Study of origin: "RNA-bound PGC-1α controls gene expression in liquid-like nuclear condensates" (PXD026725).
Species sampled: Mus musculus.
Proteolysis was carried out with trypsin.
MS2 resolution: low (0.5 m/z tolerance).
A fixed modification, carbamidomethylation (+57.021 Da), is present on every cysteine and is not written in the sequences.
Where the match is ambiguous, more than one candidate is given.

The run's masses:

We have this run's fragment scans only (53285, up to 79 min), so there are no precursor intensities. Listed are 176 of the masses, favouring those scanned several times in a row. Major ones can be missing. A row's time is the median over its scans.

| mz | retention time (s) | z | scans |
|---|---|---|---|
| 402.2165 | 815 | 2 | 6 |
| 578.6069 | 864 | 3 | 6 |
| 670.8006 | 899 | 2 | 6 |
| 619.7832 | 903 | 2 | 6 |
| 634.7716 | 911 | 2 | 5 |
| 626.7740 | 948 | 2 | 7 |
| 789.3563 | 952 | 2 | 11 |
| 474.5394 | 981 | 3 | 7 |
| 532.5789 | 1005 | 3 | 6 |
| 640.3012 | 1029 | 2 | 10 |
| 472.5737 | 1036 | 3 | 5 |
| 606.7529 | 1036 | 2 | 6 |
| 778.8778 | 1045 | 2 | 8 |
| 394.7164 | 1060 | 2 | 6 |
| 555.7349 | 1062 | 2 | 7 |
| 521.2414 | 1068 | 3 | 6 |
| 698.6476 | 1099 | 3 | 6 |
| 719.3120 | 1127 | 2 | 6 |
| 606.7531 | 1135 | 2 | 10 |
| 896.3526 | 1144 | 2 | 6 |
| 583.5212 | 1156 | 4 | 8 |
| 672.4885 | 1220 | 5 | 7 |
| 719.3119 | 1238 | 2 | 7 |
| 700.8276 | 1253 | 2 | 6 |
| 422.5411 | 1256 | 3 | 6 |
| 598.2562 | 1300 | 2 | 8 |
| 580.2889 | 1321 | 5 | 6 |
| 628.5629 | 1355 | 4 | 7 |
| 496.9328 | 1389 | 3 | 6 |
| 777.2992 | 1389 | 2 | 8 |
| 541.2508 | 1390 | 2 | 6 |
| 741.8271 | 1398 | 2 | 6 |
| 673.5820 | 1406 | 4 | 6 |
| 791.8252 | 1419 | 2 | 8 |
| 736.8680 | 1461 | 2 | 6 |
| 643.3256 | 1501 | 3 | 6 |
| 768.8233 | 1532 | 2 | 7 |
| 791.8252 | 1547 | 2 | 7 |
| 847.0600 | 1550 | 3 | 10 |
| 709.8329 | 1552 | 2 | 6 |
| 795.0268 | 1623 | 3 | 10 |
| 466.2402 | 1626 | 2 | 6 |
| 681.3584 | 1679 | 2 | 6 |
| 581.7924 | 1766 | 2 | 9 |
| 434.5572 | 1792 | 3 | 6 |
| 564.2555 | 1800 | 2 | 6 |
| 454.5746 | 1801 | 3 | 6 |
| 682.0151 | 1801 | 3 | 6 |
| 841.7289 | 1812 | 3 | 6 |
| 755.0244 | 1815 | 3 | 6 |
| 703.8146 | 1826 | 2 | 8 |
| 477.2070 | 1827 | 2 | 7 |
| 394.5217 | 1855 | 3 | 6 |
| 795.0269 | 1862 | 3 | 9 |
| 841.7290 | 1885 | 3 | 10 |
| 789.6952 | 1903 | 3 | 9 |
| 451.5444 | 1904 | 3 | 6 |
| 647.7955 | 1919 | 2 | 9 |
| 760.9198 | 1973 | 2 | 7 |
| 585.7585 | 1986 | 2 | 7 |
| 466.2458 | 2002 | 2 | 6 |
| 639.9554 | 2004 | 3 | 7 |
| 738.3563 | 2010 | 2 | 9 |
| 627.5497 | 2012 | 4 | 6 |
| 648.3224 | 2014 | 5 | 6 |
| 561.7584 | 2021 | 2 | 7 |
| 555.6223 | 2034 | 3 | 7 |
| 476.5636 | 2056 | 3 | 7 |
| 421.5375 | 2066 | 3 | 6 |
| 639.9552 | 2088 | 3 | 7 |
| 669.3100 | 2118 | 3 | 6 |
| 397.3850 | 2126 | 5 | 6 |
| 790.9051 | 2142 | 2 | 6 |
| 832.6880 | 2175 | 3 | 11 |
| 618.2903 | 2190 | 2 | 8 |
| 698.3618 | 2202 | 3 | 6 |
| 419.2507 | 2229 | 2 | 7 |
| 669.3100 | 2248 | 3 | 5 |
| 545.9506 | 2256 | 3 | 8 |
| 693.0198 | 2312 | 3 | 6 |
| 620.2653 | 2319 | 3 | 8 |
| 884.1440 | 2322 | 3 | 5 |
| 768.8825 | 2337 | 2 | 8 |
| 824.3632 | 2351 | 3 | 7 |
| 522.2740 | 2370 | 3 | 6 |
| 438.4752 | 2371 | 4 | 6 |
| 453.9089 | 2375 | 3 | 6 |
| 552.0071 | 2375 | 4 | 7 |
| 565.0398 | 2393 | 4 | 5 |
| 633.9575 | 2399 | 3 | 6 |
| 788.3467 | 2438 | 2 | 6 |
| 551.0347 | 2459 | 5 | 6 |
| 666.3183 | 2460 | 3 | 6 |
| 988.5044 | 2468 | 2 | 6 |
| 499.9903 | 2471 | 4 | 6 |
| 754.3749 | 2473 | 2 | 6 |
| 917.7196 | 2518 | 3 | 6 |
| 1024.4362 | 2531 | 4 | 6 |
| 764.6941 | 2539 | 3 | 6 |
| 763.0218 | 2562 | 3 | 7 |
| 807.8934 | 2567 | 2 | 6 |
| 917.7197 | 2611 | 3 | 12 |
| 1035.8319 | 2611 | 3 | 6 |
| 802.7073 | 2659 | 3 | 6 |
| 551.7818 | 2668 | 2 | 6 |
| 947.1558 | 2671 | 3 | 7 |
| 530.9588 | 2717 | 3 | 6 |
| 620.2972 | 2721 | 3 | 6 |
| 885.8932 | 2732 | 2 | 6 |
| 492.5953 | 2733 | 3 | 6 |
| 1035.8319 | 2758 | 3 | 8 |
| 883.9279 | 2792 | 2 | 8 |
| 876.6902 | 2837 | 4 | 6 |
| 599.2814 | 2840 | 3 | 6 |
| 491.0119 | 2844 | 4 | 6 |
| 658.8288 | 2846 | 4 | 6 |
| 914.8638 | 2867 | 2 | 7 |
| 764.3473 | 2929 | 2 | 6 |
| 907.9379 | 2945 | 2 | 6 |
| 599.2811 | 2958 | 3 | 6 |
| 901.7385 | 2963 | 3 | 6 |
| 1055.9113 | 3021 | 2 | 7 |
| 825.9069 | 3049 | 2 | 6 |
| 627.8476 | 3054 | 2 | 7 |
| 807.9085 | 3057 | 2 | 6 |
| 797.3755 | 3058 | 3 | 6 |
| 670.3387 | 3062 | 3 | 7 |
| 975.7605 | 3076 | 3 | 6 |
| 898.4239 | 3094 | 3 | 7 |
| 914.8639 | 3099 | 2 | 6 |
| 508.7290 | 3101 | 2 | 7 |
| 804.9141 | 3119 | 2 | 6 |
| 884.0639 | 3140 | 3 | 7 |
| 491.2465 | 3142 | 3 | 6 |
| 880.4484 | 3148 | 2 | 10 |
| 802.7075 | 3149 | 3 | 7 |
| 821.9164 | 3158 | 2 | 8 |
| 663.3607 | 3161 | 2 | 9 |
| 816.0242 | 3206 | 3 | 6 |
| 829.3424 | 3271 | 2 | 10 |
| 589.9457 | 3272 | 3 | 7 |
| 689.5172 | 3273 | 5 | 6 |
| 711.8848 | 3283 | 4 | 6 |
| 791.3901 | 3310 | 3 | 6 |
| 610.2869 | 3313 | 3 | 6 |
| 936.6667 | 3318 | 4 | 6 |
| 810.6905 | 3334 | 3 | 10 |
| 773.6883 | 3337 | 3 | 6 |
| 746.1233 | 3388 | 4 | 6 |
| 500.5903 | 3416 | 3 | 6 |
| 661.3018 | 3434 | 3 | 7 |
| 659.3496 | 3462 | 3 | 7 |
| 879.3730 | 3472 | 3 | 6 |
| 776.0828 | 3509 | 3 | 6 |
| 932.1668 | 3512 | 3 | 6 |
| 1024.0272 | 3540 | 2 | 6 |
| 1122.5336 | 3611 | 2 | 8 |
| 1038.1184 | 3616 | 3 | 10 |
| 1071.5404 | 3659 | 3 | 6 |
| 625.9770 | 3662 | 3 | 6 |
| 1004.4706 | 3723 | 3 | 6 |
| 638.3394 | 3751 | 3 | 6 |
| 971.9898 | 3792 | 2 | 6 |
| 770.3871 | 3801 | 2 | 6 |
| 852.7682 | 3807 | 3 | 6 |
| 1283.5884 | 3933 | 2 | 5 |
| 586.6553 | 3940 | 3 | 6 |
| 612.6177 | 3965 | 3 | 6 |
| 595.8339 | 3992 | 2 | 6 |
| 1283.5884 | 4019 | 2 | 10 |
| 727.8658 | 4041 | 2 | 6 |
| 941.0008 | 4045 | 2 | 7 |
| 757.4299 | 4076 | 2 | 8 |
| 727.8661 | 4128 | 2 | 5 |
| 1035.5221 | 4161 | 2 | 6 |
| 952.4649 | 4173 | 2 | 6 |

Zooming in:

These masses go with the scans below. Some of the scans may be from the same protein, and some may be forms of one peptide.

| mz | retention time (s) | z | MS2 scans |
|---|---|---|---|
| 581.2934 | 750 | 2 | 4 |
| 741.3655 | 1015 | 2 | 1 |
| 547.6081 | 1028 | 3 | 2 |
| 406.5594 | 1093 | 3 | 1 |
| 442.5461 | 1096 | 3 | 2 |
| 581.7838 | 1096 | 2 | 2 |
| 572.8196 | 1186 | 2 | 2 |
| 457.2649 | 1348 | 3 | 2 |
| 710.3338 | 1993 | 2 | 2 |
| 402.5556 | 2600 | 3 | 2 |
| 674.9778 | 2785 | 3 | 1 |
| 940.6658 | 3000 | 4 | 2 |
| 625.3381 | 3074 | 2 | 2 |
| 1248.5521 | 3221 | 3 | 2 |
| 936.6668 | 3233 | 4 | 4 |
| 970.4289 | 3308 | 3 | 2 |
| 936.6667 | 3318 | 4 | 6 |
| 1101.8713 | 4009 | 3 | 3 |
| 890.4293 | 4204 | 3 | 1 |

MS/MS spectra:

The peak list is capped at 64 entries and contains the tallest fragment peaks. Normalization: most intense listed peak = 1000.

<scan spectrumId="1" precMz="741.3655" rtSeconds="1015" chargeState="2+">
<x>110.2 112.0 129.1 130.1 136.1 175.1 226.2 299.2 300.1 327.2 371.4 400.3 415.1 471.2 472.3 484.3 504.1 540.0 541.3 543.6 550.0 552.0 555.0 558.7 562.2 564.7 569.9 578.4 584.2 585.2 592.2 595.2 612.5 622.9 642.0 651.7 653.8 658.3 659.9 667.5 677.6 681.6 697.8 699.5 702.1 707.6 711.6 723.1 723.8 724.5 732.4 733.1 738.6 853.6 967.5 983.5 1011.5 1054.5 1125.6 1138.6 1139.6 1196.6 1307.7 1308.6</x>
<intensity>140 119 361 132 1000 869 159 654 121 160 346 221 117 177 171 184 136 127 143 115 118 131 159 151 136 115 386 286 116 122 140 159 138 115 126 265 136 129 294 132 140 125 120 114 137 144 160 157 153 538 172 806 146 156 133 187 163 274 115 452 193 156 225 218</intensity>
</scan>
What each peak is: y1 +R = 175.1 | y3 +PK = 400.3 | y4 +A = 471.2 | y7++ +GGR = 371.4 | y11++ = 550.0 | y12++ +G = 578.4 | y13++ +Y = 659.9 | b2 +YY = 327.2 | b10 = 1011.5 | b13 +APK = 1307.7 | y6-NH3 = 667.5 | y9-NH3 = 967.5 | y12-NH3 = 1138.6 | b6-NH3 = 595.2 | a2 = 299.2 | a6 = 584.2 | a11 = 1054.5 | parent-H2O++ = 732.4 | y12-NH3 isotope = 1139.6 | b13 isotope = 1308.6
Likeliest peptide: YYGGGNEGGRAPKR (firm, 99%)

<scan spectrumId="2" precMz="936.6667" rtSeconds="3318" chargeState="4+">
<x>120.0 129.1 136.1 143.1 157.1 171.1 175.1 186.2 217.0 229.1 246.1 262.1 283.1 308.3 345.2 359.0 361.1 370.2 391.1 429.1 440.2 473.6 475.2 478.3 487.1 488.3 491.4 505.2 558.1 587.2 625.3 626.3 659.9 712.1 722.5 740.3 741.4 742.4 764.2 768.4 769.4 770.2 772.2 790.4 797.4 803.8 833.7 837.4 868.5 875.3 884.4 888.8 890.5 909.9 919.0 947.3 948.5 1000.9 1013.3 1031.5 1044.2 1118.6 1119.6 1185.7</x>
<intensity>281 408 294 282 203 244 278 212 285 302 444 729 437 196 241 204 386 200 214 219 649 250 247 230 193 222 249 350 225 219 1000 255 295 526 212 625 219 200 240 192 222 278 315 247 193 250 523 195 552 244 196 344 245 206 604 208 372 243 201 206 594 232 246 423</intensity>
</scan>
What each peak is: y1 +R = 175.1 | y2 +S = 262.1 | y3 +E = 391.1 | y4 +S = 478.3 | y5 +F = 625.3 | y6 +D = 740.3 | y7 +K = 868.5 | y8 +Y = 1031.5 | y9 +S = 1118.6 | y13++ = 769.4 | y15++ +LE = 890.5 | y16++ +G = 919.0 | y17++ +Y = 1000.9 | y18++ +S = 1044.2 | y21+++ +PGQ = 790.4 | b2 +MN = 246.1 | b3 +V = 345.2 | b4 +C = 505.2 | b8 = 947.3 | y1-H2O = 157.1 | y16-H2O++ = 909.9 | b2-NH3 = 229.1 | b4-H2O = 487.1 | b4-NH3 = 488.3 | b5-NH3 = 587.2 | immonium F = 120.0 | immonium Y = 136.1 | y5 isotope = 626.3 | y6 isotope = 741.4
Likeliest peptide: MNVCVSKQPAIM(ox)PGQSYGLEDGSCSYKDFSESR (firm, 98%)

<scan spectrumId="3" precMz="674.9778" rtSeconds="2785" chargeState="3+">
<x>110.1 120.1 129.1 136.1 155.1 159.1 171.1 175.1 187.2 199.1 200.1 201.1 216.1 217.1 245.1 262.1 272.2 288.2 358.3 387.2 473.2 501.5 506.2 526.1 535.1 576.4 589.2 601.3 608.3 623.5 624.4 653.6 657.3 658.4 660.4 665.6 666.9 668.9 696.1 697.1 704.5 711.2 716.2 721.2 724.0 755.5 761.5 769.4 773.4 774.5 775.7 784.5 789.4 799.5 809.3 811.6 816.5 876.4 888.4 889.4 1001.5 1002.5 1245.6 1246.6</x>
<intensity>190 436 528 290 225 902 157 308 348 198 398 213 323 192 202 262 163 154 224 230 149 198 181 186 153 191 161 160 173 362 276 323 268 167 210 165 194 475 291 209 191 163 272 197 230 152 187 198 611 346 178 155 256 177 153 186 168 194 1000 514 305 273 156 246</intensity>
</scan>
What each peak is: y1 +R = 175.1 | y2 +S = 262.1 | y3++ +H = 200.1 | y6 +GPY = 716.2 | y7 +G = 773.4 | y7++ = 387.2 | y8 +N(deam) = 888.4 | y9 +L = 1001.5 | y9++ = 501.5 | y11 +PF = 1245.6 | y11++ = 623.5 | y15++ = 811.6 | b2 +SV = 187.2 | b3 +T = 288.2 | b6 +NSS = 576.4 | a2 = 159.1 | parent-H2O+++ = 668.9 | immonium H = 110.1 | immonium F = 120.1 | immonium Y = 136.1 | y7 isotope = 774.5 | y8 isotope = 889.4
Likeliest peptide: SVTNSSSDPFLN(deam)GGPYHSR (firm, 98%)

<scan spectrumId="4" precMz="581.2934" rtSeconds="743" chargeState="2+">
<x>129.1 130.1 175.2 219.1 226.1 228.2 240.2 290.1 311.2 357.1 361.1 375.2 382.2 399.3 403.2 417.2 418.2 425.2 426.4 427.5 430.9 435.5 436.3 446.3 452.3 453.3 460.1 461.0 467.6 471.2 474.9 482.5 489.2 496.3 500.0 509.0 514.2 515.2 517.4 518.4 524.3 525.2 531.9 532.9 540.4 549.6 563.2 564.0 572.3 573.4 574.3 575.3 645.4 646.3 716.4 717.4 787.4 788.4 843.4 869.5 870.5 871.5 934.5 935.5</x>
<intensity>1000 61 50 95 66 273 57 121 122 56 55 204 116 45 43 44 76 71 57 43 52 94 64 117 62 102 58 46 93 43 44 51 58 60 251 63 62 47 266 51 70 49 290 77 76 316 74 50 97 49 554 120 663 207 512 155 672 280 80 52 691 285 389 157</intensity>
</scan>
What each peak is: y1 +R = 175.2 | y5 = 403.2 | y8 +GGG = 574.3 | y9 +A = 645.4 | y10 +A = 716.4 | y11 +A = 787.4 | y12 +M(ox) = 934.5 | y13++ +K = 531.9 | b2 +VK = 228.2 | b3 +M(ox) = 375.2 | b4 +A = 446.3 | a4 = 418.2 | b5 or y7 = 517.4 | parent-H2O++ = 572.3 | y8 isotope = 575.3 | y9 isotope = 646.3 | y10 isotope = 717.4 | y11 isotope = 788.4 | y12 isotope = 935.5
Likeliest peptide: VKM(ox)AAAGGGGGGGR (firm, 99%)

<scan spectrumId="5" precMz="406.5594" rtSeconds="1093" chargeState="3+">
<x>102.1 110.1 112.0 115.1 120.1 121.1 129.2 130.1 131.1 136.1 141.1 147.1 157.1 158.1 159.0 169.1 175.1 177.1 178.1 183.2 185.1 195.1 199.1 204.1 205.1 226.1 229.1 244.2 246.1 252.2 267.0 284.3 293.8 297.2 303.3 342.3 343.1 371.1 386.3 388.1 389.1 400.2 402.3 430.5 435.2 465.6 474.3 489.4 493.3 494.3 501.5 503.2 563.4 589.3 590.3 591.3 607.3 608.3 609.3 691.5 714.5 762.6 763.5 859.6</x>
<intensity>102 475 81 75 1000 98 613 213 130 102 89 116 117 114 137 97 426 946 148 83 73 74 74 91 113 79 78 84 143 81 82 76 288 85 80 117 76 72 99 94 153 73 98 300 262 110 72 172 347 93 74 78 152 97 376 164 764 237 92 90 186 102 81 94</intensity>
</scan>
What each peak is: y1 +R = 175.1 | y3 +PY = 435.2 | y4 +K = 563.4 | y5 +K = 691.5 | y6 +A = 762.6 | y7 +P = 859.6 | y7++ = 430.5 | y9++ +AA = 501.5 | y1-H2O = 157.1 | b2-H2O = 199.1 | a1 = 102.1 | immonium Y = 136.1
Likeliest peptide: (ac)-SSAAPAKKPYR (firm, 99%)

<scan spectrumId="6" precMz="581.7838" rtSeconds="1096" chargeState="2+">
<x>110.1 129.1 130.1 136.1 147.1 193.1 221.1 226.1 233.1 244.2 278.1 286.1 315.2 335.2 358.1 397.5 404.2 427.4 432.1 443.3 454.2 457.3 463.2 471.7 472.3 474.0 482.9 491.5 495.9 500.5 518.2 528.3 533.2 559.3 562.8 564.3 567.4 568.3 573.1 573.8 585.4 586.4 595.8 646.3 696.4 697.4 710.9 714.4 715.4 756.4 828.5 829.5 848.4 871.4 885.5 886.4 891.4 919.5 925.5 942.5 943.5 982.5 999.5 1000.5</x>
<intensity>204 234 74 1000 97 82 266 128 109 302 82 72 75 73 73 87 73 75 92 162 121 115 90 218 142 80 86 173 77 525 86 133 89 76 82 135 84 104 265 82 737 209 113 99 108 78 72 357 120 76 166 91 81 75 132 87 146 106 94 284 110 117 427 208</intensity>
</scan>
What each peak is: y1 +K = 147.1 | y2 +P = 244.2 | y3 +A = 315.2 | y5 +GR = 528.3 | y6 +G = 585.4 | y7 +E = 714.4 | y8 +N = 828.5 | y9 +G = 885.5 | y9++ = 443.3 | y10 +G = 942.5 | y11 +G = 999.5 | y11++ = 500.5 | b2 +YG = 221.1 | b3 +G = 278.1 | b4 +G = 335.2 | b9 = 848.4 | b10 +A = 919.5 | y1-H2O = 129.1 | y2-H2O = 226.1 | y7-H2O = 696.4 | y10-NH3 = 925.5 | y11-NH3 = 982.5 | b5-NH3 = 432.1 | a2 = 193.1 | a10 = 891.4 | parent-H2O++ = 573.1 | y6 isotope = 586.4 | y7 isotope = 715.4 | y8 isotope = 829.5 | y9 isotope = 886.4 | y10 isotope = 943.5 | y11 isotope = 1000.5
Likeliest peptide: YGGGNEGGRAPK (firm, 99%)

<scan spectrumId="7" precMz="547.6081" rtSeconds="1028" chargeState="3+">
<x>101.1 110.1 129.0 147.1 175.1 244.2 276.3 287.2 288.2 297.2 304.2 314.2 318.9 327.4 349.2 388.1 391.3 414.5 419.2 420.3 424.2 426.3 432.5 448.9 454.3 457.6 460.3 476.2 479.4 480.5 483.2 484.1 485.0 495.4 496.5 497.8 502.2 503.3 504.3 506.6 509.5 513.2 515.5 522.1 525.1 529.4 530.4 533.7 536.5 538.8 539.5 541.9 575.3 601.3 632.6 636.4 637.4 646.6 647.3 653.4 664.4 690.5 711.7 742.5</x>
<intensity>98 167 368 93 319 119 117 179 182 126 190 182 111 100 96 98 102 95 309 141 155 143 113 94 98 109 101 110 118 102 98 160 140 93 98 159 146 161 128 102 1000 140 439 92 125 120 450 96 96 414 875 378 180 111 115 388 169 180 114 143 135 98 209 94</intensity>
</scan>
What each peak is: y1 +R = 175.1 | y3 +SS = 349.2 | y5 +PE = 575.3 | y15+++ = 509.5 | b11++ = 533.7 | b14++ +PES = 690.5 | y2-H2O = 244.2 | parent-H2O+++ = 541.9
Likeliest peptide: DSGTRRPPGAAPESSR (good, 90%)

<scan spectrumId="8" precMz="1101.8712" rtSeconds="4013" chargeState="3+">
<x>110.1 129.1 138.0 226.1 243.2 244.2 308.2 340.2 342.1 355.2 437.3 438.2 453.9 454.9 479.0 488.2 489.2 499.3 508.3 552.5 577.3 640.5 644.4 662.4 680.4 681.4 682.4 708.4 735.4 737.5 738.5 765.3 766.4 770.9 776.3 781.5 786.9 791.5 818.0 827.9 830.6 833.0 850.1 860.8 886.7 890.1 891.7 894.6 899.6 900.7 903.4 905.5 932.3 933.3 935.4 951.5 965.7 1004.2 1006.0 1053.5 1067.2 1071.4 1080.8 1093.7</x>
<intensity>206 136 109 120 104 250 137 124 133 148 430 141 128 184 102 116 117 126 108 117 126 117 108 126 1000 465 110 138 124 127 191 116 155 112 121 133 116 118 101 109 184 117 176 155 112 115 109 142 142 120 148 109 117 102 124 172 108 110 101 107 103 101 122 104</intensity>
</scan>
What each peak is: -
Likeliest peptide: no peptide assigned

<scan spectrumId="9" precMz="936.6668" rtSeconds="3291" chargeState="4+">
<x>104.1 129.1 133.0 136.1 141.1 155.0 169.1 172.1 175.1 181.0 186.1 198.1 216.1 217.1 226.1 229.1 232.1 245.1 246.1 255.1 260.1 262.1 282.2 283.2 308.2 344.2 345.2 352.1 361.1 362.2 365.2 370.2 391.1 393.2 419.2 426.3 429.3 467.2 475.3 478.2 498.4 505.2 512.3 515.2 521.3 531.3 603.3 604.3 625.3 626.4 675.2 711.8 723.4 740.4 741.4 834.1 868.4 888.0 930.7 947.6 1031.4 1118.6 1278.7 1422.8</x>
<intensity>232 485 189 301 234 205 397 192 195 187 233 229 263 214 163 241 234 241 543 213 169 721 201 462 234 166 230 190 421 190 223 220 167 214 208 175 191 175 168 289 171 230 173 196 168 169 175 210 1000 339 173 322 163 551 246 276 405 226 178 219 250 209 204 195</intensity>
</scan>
The same precursor as scan 2 and at about the same time. The peaks in common include that scan's y2, y3, y4, y5, y6, y7, y8 and y9.
What each peak is: y1 +R = 175.1 | y2 +S = 262.1 | y3 +E = 391.1 | y4 +S = 478.2 | y5 +F = 625.3 | y6 +D = 740.4 | y7 +K = 868.4 | y8 +Y = 1031.4 | y9 +S = 1118.6 | y10 +C = 1278.7 | y12++ +GS = 711.8 | b2 +MN = 246.1 | b3 +V = 345.2 | b4 +C = 505.2 | b5 +V = 604.3 | b8 +SKQ = 947.6 | y2-NH3 = 245.1 | b2-NH3 = 229.1 | immonium M = 104.1 | immonium Y = 136.1 | y5 isotope = 626.4 | y6 isotope = 741.4
Likeliest peptide: MNVCVSKQPAIM(ox)PGQSYGLEDGSCSYKDFSESR (firm, 98%)

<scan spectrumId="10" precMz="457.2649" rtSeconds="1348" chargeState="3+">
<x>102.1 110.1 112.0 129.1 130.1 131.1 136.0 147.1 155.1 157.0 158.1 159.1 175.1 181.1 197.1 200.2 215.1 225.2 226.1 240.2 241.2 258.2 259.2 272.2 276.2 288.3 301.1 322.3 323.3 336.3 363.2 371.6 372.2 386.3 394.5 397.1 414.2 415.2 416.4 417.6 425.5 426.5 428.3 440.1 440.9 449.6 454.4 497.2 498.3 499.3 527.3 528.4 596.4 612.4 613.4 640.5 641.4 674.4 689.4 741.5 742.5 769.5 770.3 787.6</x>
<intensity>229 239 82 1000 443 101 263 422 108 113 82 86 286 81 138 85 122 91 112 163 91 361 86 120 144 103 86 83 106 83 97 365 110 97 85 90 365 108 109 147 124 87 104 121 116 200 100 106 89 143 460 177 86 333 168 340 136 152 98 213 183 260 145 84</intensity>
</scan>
What each peak is: y1 +K = 147.1 | b5 = 499.3 | b7 +LE = 741.5 | b7++ = 371.6 | b6 or b11++ = 612.4
Likeliest peptide: QGKGQLELQQLK (tentative, 40%)

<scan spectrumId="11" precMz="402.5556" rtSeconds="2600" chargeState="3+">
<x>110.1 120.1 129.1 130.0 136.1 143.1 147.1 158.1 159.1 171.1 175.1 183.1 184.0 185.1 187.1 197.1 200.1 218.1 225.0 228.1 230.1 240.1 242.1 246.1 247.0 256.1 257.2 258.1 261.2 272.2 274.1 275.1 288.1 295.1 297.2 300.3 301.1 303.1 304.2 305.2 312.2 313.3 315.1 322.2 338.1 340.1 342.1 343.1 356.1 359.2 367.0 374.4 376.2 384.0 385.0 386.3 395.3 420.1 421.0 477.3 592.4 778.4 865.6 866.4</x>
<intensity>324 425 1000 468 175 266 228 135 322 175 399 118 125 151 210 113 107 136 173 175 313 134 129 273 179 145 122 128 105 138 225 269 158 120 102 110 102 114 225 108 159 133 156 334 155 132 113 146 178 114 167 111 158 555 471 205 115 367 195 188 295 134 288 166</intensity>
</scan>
What each peak is: -
Likeliest peptide: unassigned

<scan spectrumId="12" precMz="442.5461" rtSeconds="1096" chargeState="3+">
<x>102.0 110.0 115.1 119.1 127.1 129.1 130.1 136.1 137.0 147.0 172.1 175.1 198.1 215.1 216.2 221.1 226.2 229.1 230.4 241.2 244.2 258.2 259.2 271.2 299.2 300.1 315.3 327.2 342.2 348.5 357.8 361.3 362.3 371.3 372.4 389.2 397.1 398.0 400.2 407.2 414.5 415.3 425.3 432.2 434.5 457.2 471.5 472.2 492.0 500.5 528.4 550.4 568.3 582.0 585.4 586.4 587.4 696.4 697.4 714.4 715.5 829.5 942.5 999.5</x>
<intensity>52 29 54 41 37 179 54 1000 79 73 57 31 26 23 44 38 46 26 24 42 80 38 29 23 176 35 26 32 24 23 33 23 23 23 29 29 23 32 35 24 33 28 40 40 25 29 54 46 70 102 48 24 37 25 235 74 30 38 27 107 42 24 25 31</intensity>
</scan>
Relative to scan 1, the neutral mass is about 156.10 Da lighter. Recurring here: that scan's b2. Moved by the same mass, divided by the ion's charge: that scan's y3 to 244.2 (y2 here), y4 to 315.3 (y3 here), y12++ to 500.5 (y11++ here).
What each peak is: y2 +PK = 244.2 | y3 +A = 315.3 | y5 +GR = 528.4 | y6 +G = 585.4 | y7 +E = 714.4 | y7++ = 357.8 | y10 +GGN = 942.5 | y11 +G = 999.5 | y11++ = 500.5 | b2 +YY = 327.2 | y1-H2O = 129.1 | y2-H2O = 226.2 | a2 = 299.2 | immonium Y = 136.1 | y6 isotope = 586.4 | y7 isotope = 715.5
Likeliest peptide: YYGGGNEGGRAPK (firm, 99%)

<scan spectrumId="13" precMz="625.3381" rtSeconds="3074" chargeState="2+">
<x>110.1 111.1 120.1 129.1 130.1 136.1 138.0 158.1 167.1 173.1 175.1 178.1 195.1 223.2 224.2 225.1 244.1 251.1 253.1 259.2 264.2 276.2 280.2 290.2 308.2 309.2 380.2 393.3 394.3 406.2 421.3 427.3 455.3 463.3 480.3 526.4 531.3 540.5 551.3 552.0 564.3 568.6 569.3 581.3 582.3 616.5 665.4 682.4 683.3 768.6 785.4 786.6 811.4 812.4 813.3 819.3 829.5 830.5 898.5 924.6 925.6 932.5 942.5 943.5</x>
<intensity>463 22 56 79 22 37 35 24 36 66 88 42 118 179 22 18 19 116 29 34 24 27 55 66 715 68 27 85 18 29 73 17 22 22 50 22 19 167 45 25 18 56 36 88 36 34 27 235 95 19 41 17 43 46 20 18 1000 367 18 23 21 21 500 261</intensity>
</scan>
What each peak is: y1 +R = 175.1 | y2 +T = 276.2 | y4 +GF = 480.3 | y5 +T = 581.3 | y6 +T = 682.4 | y7 +F = 829.5 | y8 +I = 942.5 | y9++ +H = 540.5 | b3 +LGH = 308.2 | b4 +I = 421.3 | y1-NH3 = 158.1 | y2-NH3 = 259.2 | y5-NH3 = 564.3 | y6-NH3 = 665.4 | y7-H2O = 811.4 | y7-NH3 = 812.4 | y8-H2O = 924.6 | b3-H2O = 290.2 | a3 = 280.2 | a4 = 393.3 | immonium H = 110.1 | immonium F = 120.1 | y5 isotope = 582.3 | y6 isotope = 683.3 | y7-NH3 isotope = 813.3 | y7 isotope = 830.5 | y8 isotope = 943.5
Likeliest peptide: LGHIFTTGFTR (firm, 99%)

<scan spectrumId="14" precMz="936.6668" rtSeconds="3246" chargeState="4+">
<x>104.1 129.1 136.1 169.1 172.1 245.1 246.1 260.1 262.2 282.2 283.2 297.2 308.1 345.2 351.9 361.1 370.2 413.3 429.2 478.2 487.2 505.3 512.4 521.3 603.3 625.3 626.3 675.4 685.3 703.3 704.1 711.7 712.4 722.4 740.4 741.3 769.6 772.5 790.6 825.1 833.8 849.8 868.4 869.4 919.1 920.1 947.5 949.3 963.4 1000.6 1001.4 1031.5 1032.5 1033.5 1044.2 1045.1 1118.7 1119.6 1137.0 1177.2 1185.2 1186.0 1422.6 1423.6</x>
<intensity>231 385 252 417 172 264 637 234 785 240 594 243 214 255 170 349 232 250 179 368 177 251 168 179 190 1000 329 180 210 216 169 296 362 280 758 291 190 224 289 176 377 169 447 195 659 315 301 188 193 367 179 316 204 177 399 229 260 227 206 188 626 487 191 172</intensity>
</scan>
Same precursor as scan 9. Shared peaks include that scan's b4, b8, y2, y4, y5, y6, y7 and y8.
What each peak is: y2 +SR = 262.2 | y4 +SE = 478.2 | y5 +F = 625.3 | y6 +D = 740.4 | y7 +K = 868.4 | y8 +Y = 1031.5 | y12 = 1422.6 | y13++ +D = 769.6 | y16++ +GLE = 919.1 | y17++ +Y = 1000.6 | y18++ +S = 1044.2 | y21++ +PGQ = 1185.2 | y21+++ = 790.6 | b2 +MN = 246.1 | b3 +V = 345.2 | b4 +C = 505.3 | b8 = 947.5 | y2-NH3 = 245.1 | y6-H2O = 722.4 | b4-H2O = 487.2 | y9 or b30+++ = 1118.7 | immonium M = 104.1 | immonium Y = 136.1 | y5 isotope = 626.3 | y6 isotope = 741.3 | y7 isotope = 869.4 | y8 isotope = 1032.5 | y12 isotope = 1423.6
Likeliest peptide: MNVCVSKQPAIM(ox)PGQSYGLEDGSCSYKDFSESR (fair, 75%) / M(ox)NVCVSKQPAIMPGQSYGLEDGSCSYKDFSESR (speculative, 25%)

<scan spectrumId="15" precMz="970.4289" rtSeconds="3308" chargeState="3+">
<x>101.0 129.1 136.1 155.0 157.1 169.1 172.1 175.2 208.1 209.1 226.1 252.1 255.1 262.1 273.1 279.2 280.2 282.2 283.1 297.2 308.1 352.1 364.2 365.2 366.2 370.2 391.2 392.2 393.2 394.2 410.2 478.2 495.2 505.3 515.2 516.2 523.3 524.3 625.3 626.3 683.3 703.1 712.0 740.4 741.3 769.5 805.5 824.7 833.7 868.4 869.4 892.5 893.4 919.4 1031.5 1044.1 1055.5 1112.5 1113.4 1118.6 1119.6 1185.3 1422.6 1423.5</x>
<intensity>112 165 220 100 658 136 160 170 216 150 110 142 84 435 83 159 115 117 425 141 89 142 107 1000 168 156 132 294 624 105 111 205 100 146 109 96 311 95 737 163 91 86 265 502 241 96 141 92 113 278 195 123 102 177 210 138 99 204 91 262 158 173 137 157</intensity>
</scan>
Against scan 2, the neutral mass is about 834.37 Da lighter. The peaks in common include that scan's y4, y5, y6, y7, y8, y9, y13++ and y18++.
What each peak is: y1 +R = 175.2 | y2 +S = 262.1 | y3 +E = 391.2 | y4 +S = 478.2 | y5 +F = 625.3 | y6 +D = 740.4 | y7 +K = 868.4 | y8 +Y = 1031.5 | y9 +S = 1118.6 | y11++ +SC = 683.3 | y12 +G = 1422.6 | y12++ = 712.0 | y13++ +D = 769.5 | y18++ = 1044.1 | y21++ +PGQ = 1185.3 | b2 +QP = 226.1 | b3 +A = 297.2 | b4 +I = 410.2 | y1-H2O = 157.1 | b2-H2O = 208.1 | b3-H2O = 279.2 | b4-H2O = 392.2 | b4-NH3 = 393.2 | b5-H2O = 523.3 | b8-H2O = 805.5 | b9-H2O = 892.5 | b10-H2O = 1055.5 | b11-H2O = 1112.5 | a1 = 101.0 | immonium Y = 136.1 | b4-NH3 isotope = 394.2 | b5-H2O isotope = 524.3 | y5 isotope = 626.3 | y6 isotope = 741.3 | y7 isotope = 869.4 | b11-H2O isotope = 1113.4 | y9 isotope = 1119.6
Likeliest peptide: QPAIMPGQSYGLEDGSCSYKDFSESR (firm, 99%)

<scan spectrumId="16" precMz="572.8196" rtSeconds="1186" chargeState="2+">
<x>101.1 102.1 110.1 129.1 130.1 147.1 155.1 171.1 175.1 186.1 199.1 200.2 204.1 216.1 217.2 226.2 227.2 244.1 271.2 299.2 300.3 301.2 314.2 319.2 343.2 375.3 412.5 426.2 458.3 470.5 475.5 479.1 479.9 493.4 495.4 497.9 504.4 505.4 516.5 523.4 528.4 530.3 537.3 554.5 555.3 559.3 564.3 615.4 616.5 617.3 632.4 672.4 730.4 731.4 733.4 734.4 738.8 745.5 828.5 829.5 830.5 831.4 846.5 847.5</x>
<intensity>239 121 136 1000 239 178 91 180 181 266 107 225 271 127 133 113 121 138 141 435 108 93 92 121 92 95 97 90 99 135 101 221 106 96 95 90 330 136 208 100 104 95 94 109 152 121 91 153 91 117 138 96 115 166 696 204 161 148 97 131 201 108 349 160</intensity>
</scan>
What each peak is: y1 +K = 147.1 | y2 +G = 204.1 | y3 +D = 319.2 | y5 +GK = 504.4 | y6 +Q = 632.4 | y7 +T = 733.4 | y8 +I = 846.5 | y10++ +GQ = 516.5 | b2 +LG = 171.1 | b3 +Q = 299.2 | y1-H2O = 129.1 | y2-H2O = 186.1 | y8-H2O = 828.5 | a3 = 271.2 | y5 isotope = 505.4 | y7 isotope = 734.4 | y8 isotope = 847.5
Likeliest peptide: LGQITQGKDGK (firm, 99%)

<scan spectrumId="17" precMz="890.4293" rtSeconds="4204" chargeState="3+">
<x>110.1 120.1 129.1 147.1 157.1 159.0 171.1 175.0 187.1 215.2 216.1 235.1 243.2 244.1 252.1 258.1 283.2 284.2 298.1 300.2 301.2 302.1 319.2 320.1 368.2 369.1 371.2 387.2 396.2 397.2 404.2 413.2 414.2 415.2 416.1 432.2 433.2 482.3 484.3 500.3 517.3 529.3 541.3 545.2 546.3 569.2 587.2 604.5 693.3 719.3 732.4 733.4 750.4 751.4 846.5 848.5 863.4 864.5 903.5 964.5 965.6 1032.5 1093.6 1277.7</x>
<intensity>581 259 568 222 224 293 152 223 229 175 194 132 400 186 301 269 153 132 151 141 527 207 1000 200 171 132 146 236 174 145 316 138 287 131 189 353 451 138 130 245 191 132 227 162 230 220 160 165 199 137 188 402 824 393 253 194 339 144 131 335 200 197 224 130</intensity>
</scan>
What each peak is: y3 +NHY = 433.2 | y4 +L = 546.3 | y5 +F = 693.3 | y6 +G = 750.4 | y7 +L = 863.4 | y8 +T = 964.5 | y9 +E = 1093.6 | y11 +AL = 1277.7 | b2 +SS = 175.0 | b5 +SGL = 432.2 | b6 +L = 545.2 | y3-NH3 = 416.1 | y4-NH3 = 529.3 | y6-NH3 = 733.4 | b2-H2O = 157.1 | b5-H2O = 414.2 | a2 = 147.1 | y2-H2O or b4-H2O = 301.2 | y2 or b4 = 319.2 | b14++ or y6-H2O = 732.4 | immonium H = 110.1 | immonium F = 120.1 | immonium W = 159.0 | y6 isotope = 751.4 | y7 isotope = 864.5 | y8 isotope = 965.6
Likeliest peptide: SSSGLLEWDSKSDALETLGFLNHY (firm, 99%)

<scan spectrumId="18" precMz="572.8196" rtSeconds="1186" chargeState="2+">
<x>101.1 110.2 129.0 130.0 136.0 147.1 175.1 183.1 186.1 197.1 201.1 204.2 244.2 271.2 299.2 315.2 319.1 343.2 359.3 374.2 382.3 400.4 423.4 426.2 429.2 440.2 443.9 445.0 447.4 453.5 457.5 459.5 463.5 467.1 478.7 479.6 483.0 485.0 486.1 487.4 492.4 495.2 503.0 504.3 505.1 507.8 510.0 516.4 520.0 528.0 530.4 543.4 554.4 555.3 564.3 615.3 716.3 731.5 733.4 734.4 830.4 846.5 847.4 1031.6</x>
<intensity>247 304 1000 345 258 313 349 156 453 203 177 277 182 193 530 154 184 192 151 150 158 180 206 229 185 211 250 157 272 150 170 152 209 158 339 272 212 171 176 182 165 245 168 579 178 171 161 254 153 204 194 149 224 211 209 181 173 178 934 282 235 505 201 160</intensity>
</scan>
The same precursor as scan 16 and at about the same time. Recurring here: scan 16's b3, y1, y2, y3, y5, y7, y8 and y10++.
What each peak is: y1 +K = 147.1 | y2 +G = 204.2 | y3 +D = 319.1 | y4 +K = 447.4 | y5 +G = 504.3 | y7 +TQ = 733.4 | y8 +I = 846.5 | y10 +GQ = 1031.6 | y10++ = 516.4 | b3 +LGQ = 299.2 | y1-H2O = 129.0 | y2-H2O = 186.1 | y6-NH3 = 615.3 | b5-H2O = 495.2 | a3 = 271.2 | y5 isotope = 505.1 | y7 isotope = 734.4 | y8 isotope = 847.4
Likeliest peptide: LGQITQGKDGK (firm, 99%)

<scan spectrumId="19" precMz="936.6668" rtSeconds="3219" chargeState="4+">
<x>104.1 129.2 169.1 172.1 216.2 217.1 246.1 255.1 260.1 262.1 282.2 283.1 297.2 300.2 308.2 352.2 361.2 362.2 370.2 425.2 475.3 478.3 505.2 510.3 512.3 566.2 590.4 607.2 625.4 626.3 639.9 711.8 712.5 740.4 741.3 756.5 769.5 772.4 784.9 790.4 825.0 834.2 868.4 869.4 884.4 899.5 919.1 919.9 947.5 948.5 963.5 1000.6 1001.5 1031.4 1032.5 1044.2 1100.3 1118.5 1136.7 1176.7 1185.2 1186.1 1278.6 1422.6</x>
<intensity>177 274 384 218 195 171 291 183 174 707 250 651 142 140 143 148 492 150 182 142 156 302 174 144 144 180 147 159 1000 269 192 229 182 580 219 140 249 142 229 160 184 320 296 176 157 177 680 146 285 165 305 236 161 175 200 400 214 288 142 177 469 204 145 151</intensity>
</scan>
The same precursor as scan 9. A modification may sit on another residue here, which would move the fragments between the two sites. Recurring here: that scan's y4, y5, y6, y7, y8, y9 and y10.
What each peak is: y4 = 478.3 | y5 +F = 625.4 | y6 +D = 740.4 | y7 +K = 868.4 | y8 +Y = 1031.4 | y9 +S = 1118.5 | y10 +C = 1278.6 | y10++ = 639.9 | y12 +GS = 1422.6 | y13++ +D = 769.5 | y16++ +GLE = 919.1 | y17++ +Y = 1000.6 | y18++ +S = 1044.2 | y20++ +GQ = 1136.7 | y21++ +P = 1185.2 | y21+++ = 790.4 | y22+++ +M = 834.2 | b3 +M(ox)NV = 361.2 | b8 = 963.5 | b10++ +PA = 566.2 | b2 or y2 = 262.1 | immonium M = 104.1 | b3 isotope = 362.2 | y5 isotope = 626.3 | y6 isotope = 741.3 | y7 isotope = 869.4
Likeliest peptide: M(ox)NVCVSKQPAIMPGQSYGLEDGSCSYKDFSESR (good, 85%) / MNVCVSKQPAIM(ox)PGQSYGLEDGSCSYKDFSESR (speculative, 15%)

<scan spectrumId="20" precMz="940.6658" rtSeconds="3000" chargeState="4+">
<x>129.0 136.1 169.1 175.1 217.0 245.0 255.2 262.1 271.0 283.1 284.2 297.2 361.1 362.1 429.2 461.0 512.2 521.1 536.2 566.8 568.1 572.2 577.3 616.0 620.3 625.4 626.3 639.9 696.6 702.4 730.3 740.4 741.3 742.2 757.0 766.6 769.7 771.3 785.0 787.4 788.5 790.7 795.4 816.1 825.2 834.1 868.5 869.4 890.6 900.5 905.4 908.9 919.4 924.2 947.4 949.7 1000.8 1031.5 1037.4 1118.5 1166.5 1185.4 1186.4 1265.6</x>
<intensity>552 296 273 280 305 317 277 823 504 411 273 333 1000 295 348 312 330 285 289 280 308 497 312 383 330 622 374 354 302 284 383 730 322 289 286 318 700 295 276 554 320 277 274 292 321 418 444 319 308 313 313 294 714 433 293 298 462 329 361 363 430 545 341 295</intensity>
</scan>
Compared with scan 9, this peptide measures about 16.00 Da heavier. The peaks in common include that scan's y1, y5, y6, y7, y8 and y9. Moved by the same mass: that scan's b3 to 361.1, b4 to 521.1, b5 to 620.3.
What each peak is: y1 +R = 175.1 | y5 = 625.4 | y6 +D = 740.4 | y7 +K = 868.5 | y8 +Y = 1031.5 | y9 +S = 1118.5 | y15++ = 890.6 | y17++ +YG = 1000.8 | y21++ = 1185.4 | y21+++ = 790.7 | b3 +M(ox)NV = 361.1 | b4 +C = 521.1 | b5 +V = 620.3 | b2 or y2 = 262.1 | b12++ or y18+++ = 696.6 | immonium Y = 136.1 | b3 isotope = 362.1 | y6 isotope = 741.3 | y7 isotope = 869.4
Likeliest peptide: M(ox)NVCVSKQPAIM(ox)PGQSYGLEDGSCSYKDFSESR (firm, 99%)

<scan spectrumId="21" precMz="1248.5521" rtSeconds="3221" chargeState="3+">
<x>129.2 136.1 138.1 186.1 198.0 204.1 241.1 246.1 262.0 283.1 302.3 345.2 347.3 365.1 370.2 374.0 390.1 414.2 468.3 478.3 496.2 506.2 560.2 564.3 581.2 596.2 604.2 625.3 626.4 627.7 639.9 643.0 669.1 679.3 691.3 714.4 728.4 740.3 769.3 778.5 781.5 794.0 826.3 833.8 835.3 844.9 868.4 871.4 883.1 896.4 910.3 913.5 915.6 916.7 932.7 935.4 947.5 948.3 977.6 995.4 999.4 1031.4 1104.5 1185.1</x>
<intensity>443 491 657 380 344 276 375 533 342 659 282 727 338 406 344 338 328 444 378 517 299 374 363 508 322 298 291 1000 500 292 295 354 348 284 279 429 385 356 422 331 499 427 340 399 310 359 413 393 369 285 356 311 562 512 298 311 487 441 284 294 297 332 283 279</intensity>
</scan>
Same neutral mass as scan 2, in a different charge state, but 2 min earlier. Shared peaks include scan 2's b2, b3, b8, y2, y4, y5, y6 and y7.
What each peak is: y2 +SR = 262.0 | y4 +SE = 478.3 | y5 +F = 625.3 | y6 +D = 740.3 | y7 +K = 868.4 | y10++ +CSY = 639.9 | y21++ = 1185.1 | b2 +MN = 246.1 | b3 +V = 345.2 | b5 +CV = 604.2 | b6 +S = 691.3 | b8 +KQ = 947.5 | b20++ = 1104.5 | b12-H2O++ = 679.3 | immonium Y = 136.1 | y5 isotope = 626.4
Likeliest peptide: MNVCVSKQPAIM(ox)PGQSYGLEDGSCSYKDFSESR (firm, 99%)

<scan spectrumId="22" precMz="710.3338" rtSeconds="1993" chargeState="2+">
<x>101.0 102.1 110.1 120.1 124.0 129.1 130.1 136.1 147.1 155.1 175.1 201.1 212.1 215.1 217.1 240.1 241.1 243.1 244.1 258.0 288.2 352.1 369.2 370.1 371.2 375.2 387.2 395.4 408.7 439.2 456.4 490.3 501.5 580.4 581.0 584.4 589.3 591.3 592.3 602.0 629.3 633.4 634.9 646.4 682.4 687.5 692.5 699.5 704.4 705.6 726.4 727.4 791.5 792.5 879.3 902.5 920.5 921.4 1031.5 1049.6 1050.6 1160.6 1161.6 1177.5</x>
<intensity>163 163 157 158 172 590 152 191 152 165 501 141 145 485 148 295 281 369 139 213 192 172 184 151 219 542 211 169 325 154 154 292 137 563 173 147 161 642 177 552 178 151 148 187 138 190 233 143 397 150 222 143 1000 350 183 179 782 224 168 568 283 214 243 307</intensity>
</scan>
What each peak is: y1 +R = 175.1 | y3 +AE = 375.2 | y4 +D = 490.3 | y5 +T = 591.3 | y6 +L = 704.4 | y7 +S = 791.5 | y8 +E = 920.5 | y9 +E = 1049.6 | y10 +Q = 1177.5 | y10++ = 589.3 | b2 +LE = 243.1 | b3 +Q = 371.2 | b5 +EE = 629.3 | y9-H2O = 1031.5 | a2 = 215.1 | y8-H2O or a8 = 902.5 | y5 isotope = 592.3 | y6 isotope = 705.6 | y7 isotope = 792.5 | y8 isotope = 921.4 | y9 isotope = 1050.6
Likeliest peptide: LEQEESLTDAER (firm, 99%)

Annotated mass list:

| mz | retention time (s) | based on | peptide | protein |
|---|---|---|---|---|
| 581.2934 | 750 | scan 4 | VKM(ox)AAAGGGGGGGR | Hnrnpl |
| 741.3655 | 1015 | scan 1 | YYGGGNEGGRAPKR | Hnrnpl |
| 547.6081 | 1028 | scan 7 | DSGTRRPPGAAPESSR | D17h6s53e |
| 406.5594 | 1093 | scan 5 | (ac)-SSAAPAKKPYR | Tjap1 |
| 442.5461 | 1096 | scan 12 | YYGGGNEGGRAPK | Hnrnpl |
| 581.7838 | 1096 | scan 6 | YGGGNEGGRAPK | Hnrnpl |
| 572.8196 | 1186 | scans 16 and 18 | LGQITQGKDGK | Prrc2b |
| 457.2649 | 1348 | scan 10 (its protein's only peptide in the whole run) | QGKGQLELQQLK (only a guess) | Bcar1, if the peptide is right (rests on one peptide) |
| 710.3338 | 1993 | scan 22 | LEQEESLTDAER | Tjap1 |
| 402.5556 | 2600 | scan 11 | unlabelled | - |
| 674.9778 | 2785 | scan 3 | SVTNSSSDPFLN(deam)GGPYHSR | Wwtr1 |
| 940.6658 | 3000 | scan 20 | M(ox)NVCVSKQPAIM(ox)PGQSYGLEDGSCSYKDFSESR | Hnrnpl |
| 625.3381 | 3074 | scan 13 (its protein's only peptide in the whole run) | LGHIFTTGFTR | Coro6 (or a close relative) (rests on one peptide) |
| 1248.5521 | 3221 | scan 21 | MNVCVSKQPAIM(ox)PGQSYGLEDGSCSYKDFSESR | Hnrnpl |
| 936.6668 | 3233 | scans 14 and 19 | M(ox)NVCVSKQPAIMPGQSYGLEDGSCSYKDFSESR (site uncertain) | Hnrnpl |
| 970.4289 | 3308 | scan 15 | QPAIMPGQSYGLEDGSCSYKDFSESR | Hnrnpl |
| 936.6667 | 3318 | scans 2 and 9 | MNVCVSKQPAIM(ox)PGQSYGLEDGSCSYKDFSESR | Hnrnpl |
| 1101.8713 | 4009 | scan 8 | unlabelled | - |
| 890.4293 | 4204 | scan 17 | SSSGLLEWDSKSDALETLGFLNHY | Hnrnpl |

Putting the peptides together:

- Scans 1, 2, 4, 6, 9, 12, 14, 15, 17, 19, 20 and 21: 7 peptides of Heterogeneous nuclear ribonucleoprotein L (Hnrnpl, Q8R081). These scans cover residues 33-60, 446-478 and 539-562 of its 586 residues.
- Scans 5 and 22: 2 peptides of Tight junction-associated protein 1 (Tjap1, Q9DCD5). These scans cover residues 2-12 and 30-41 of its 549 residues.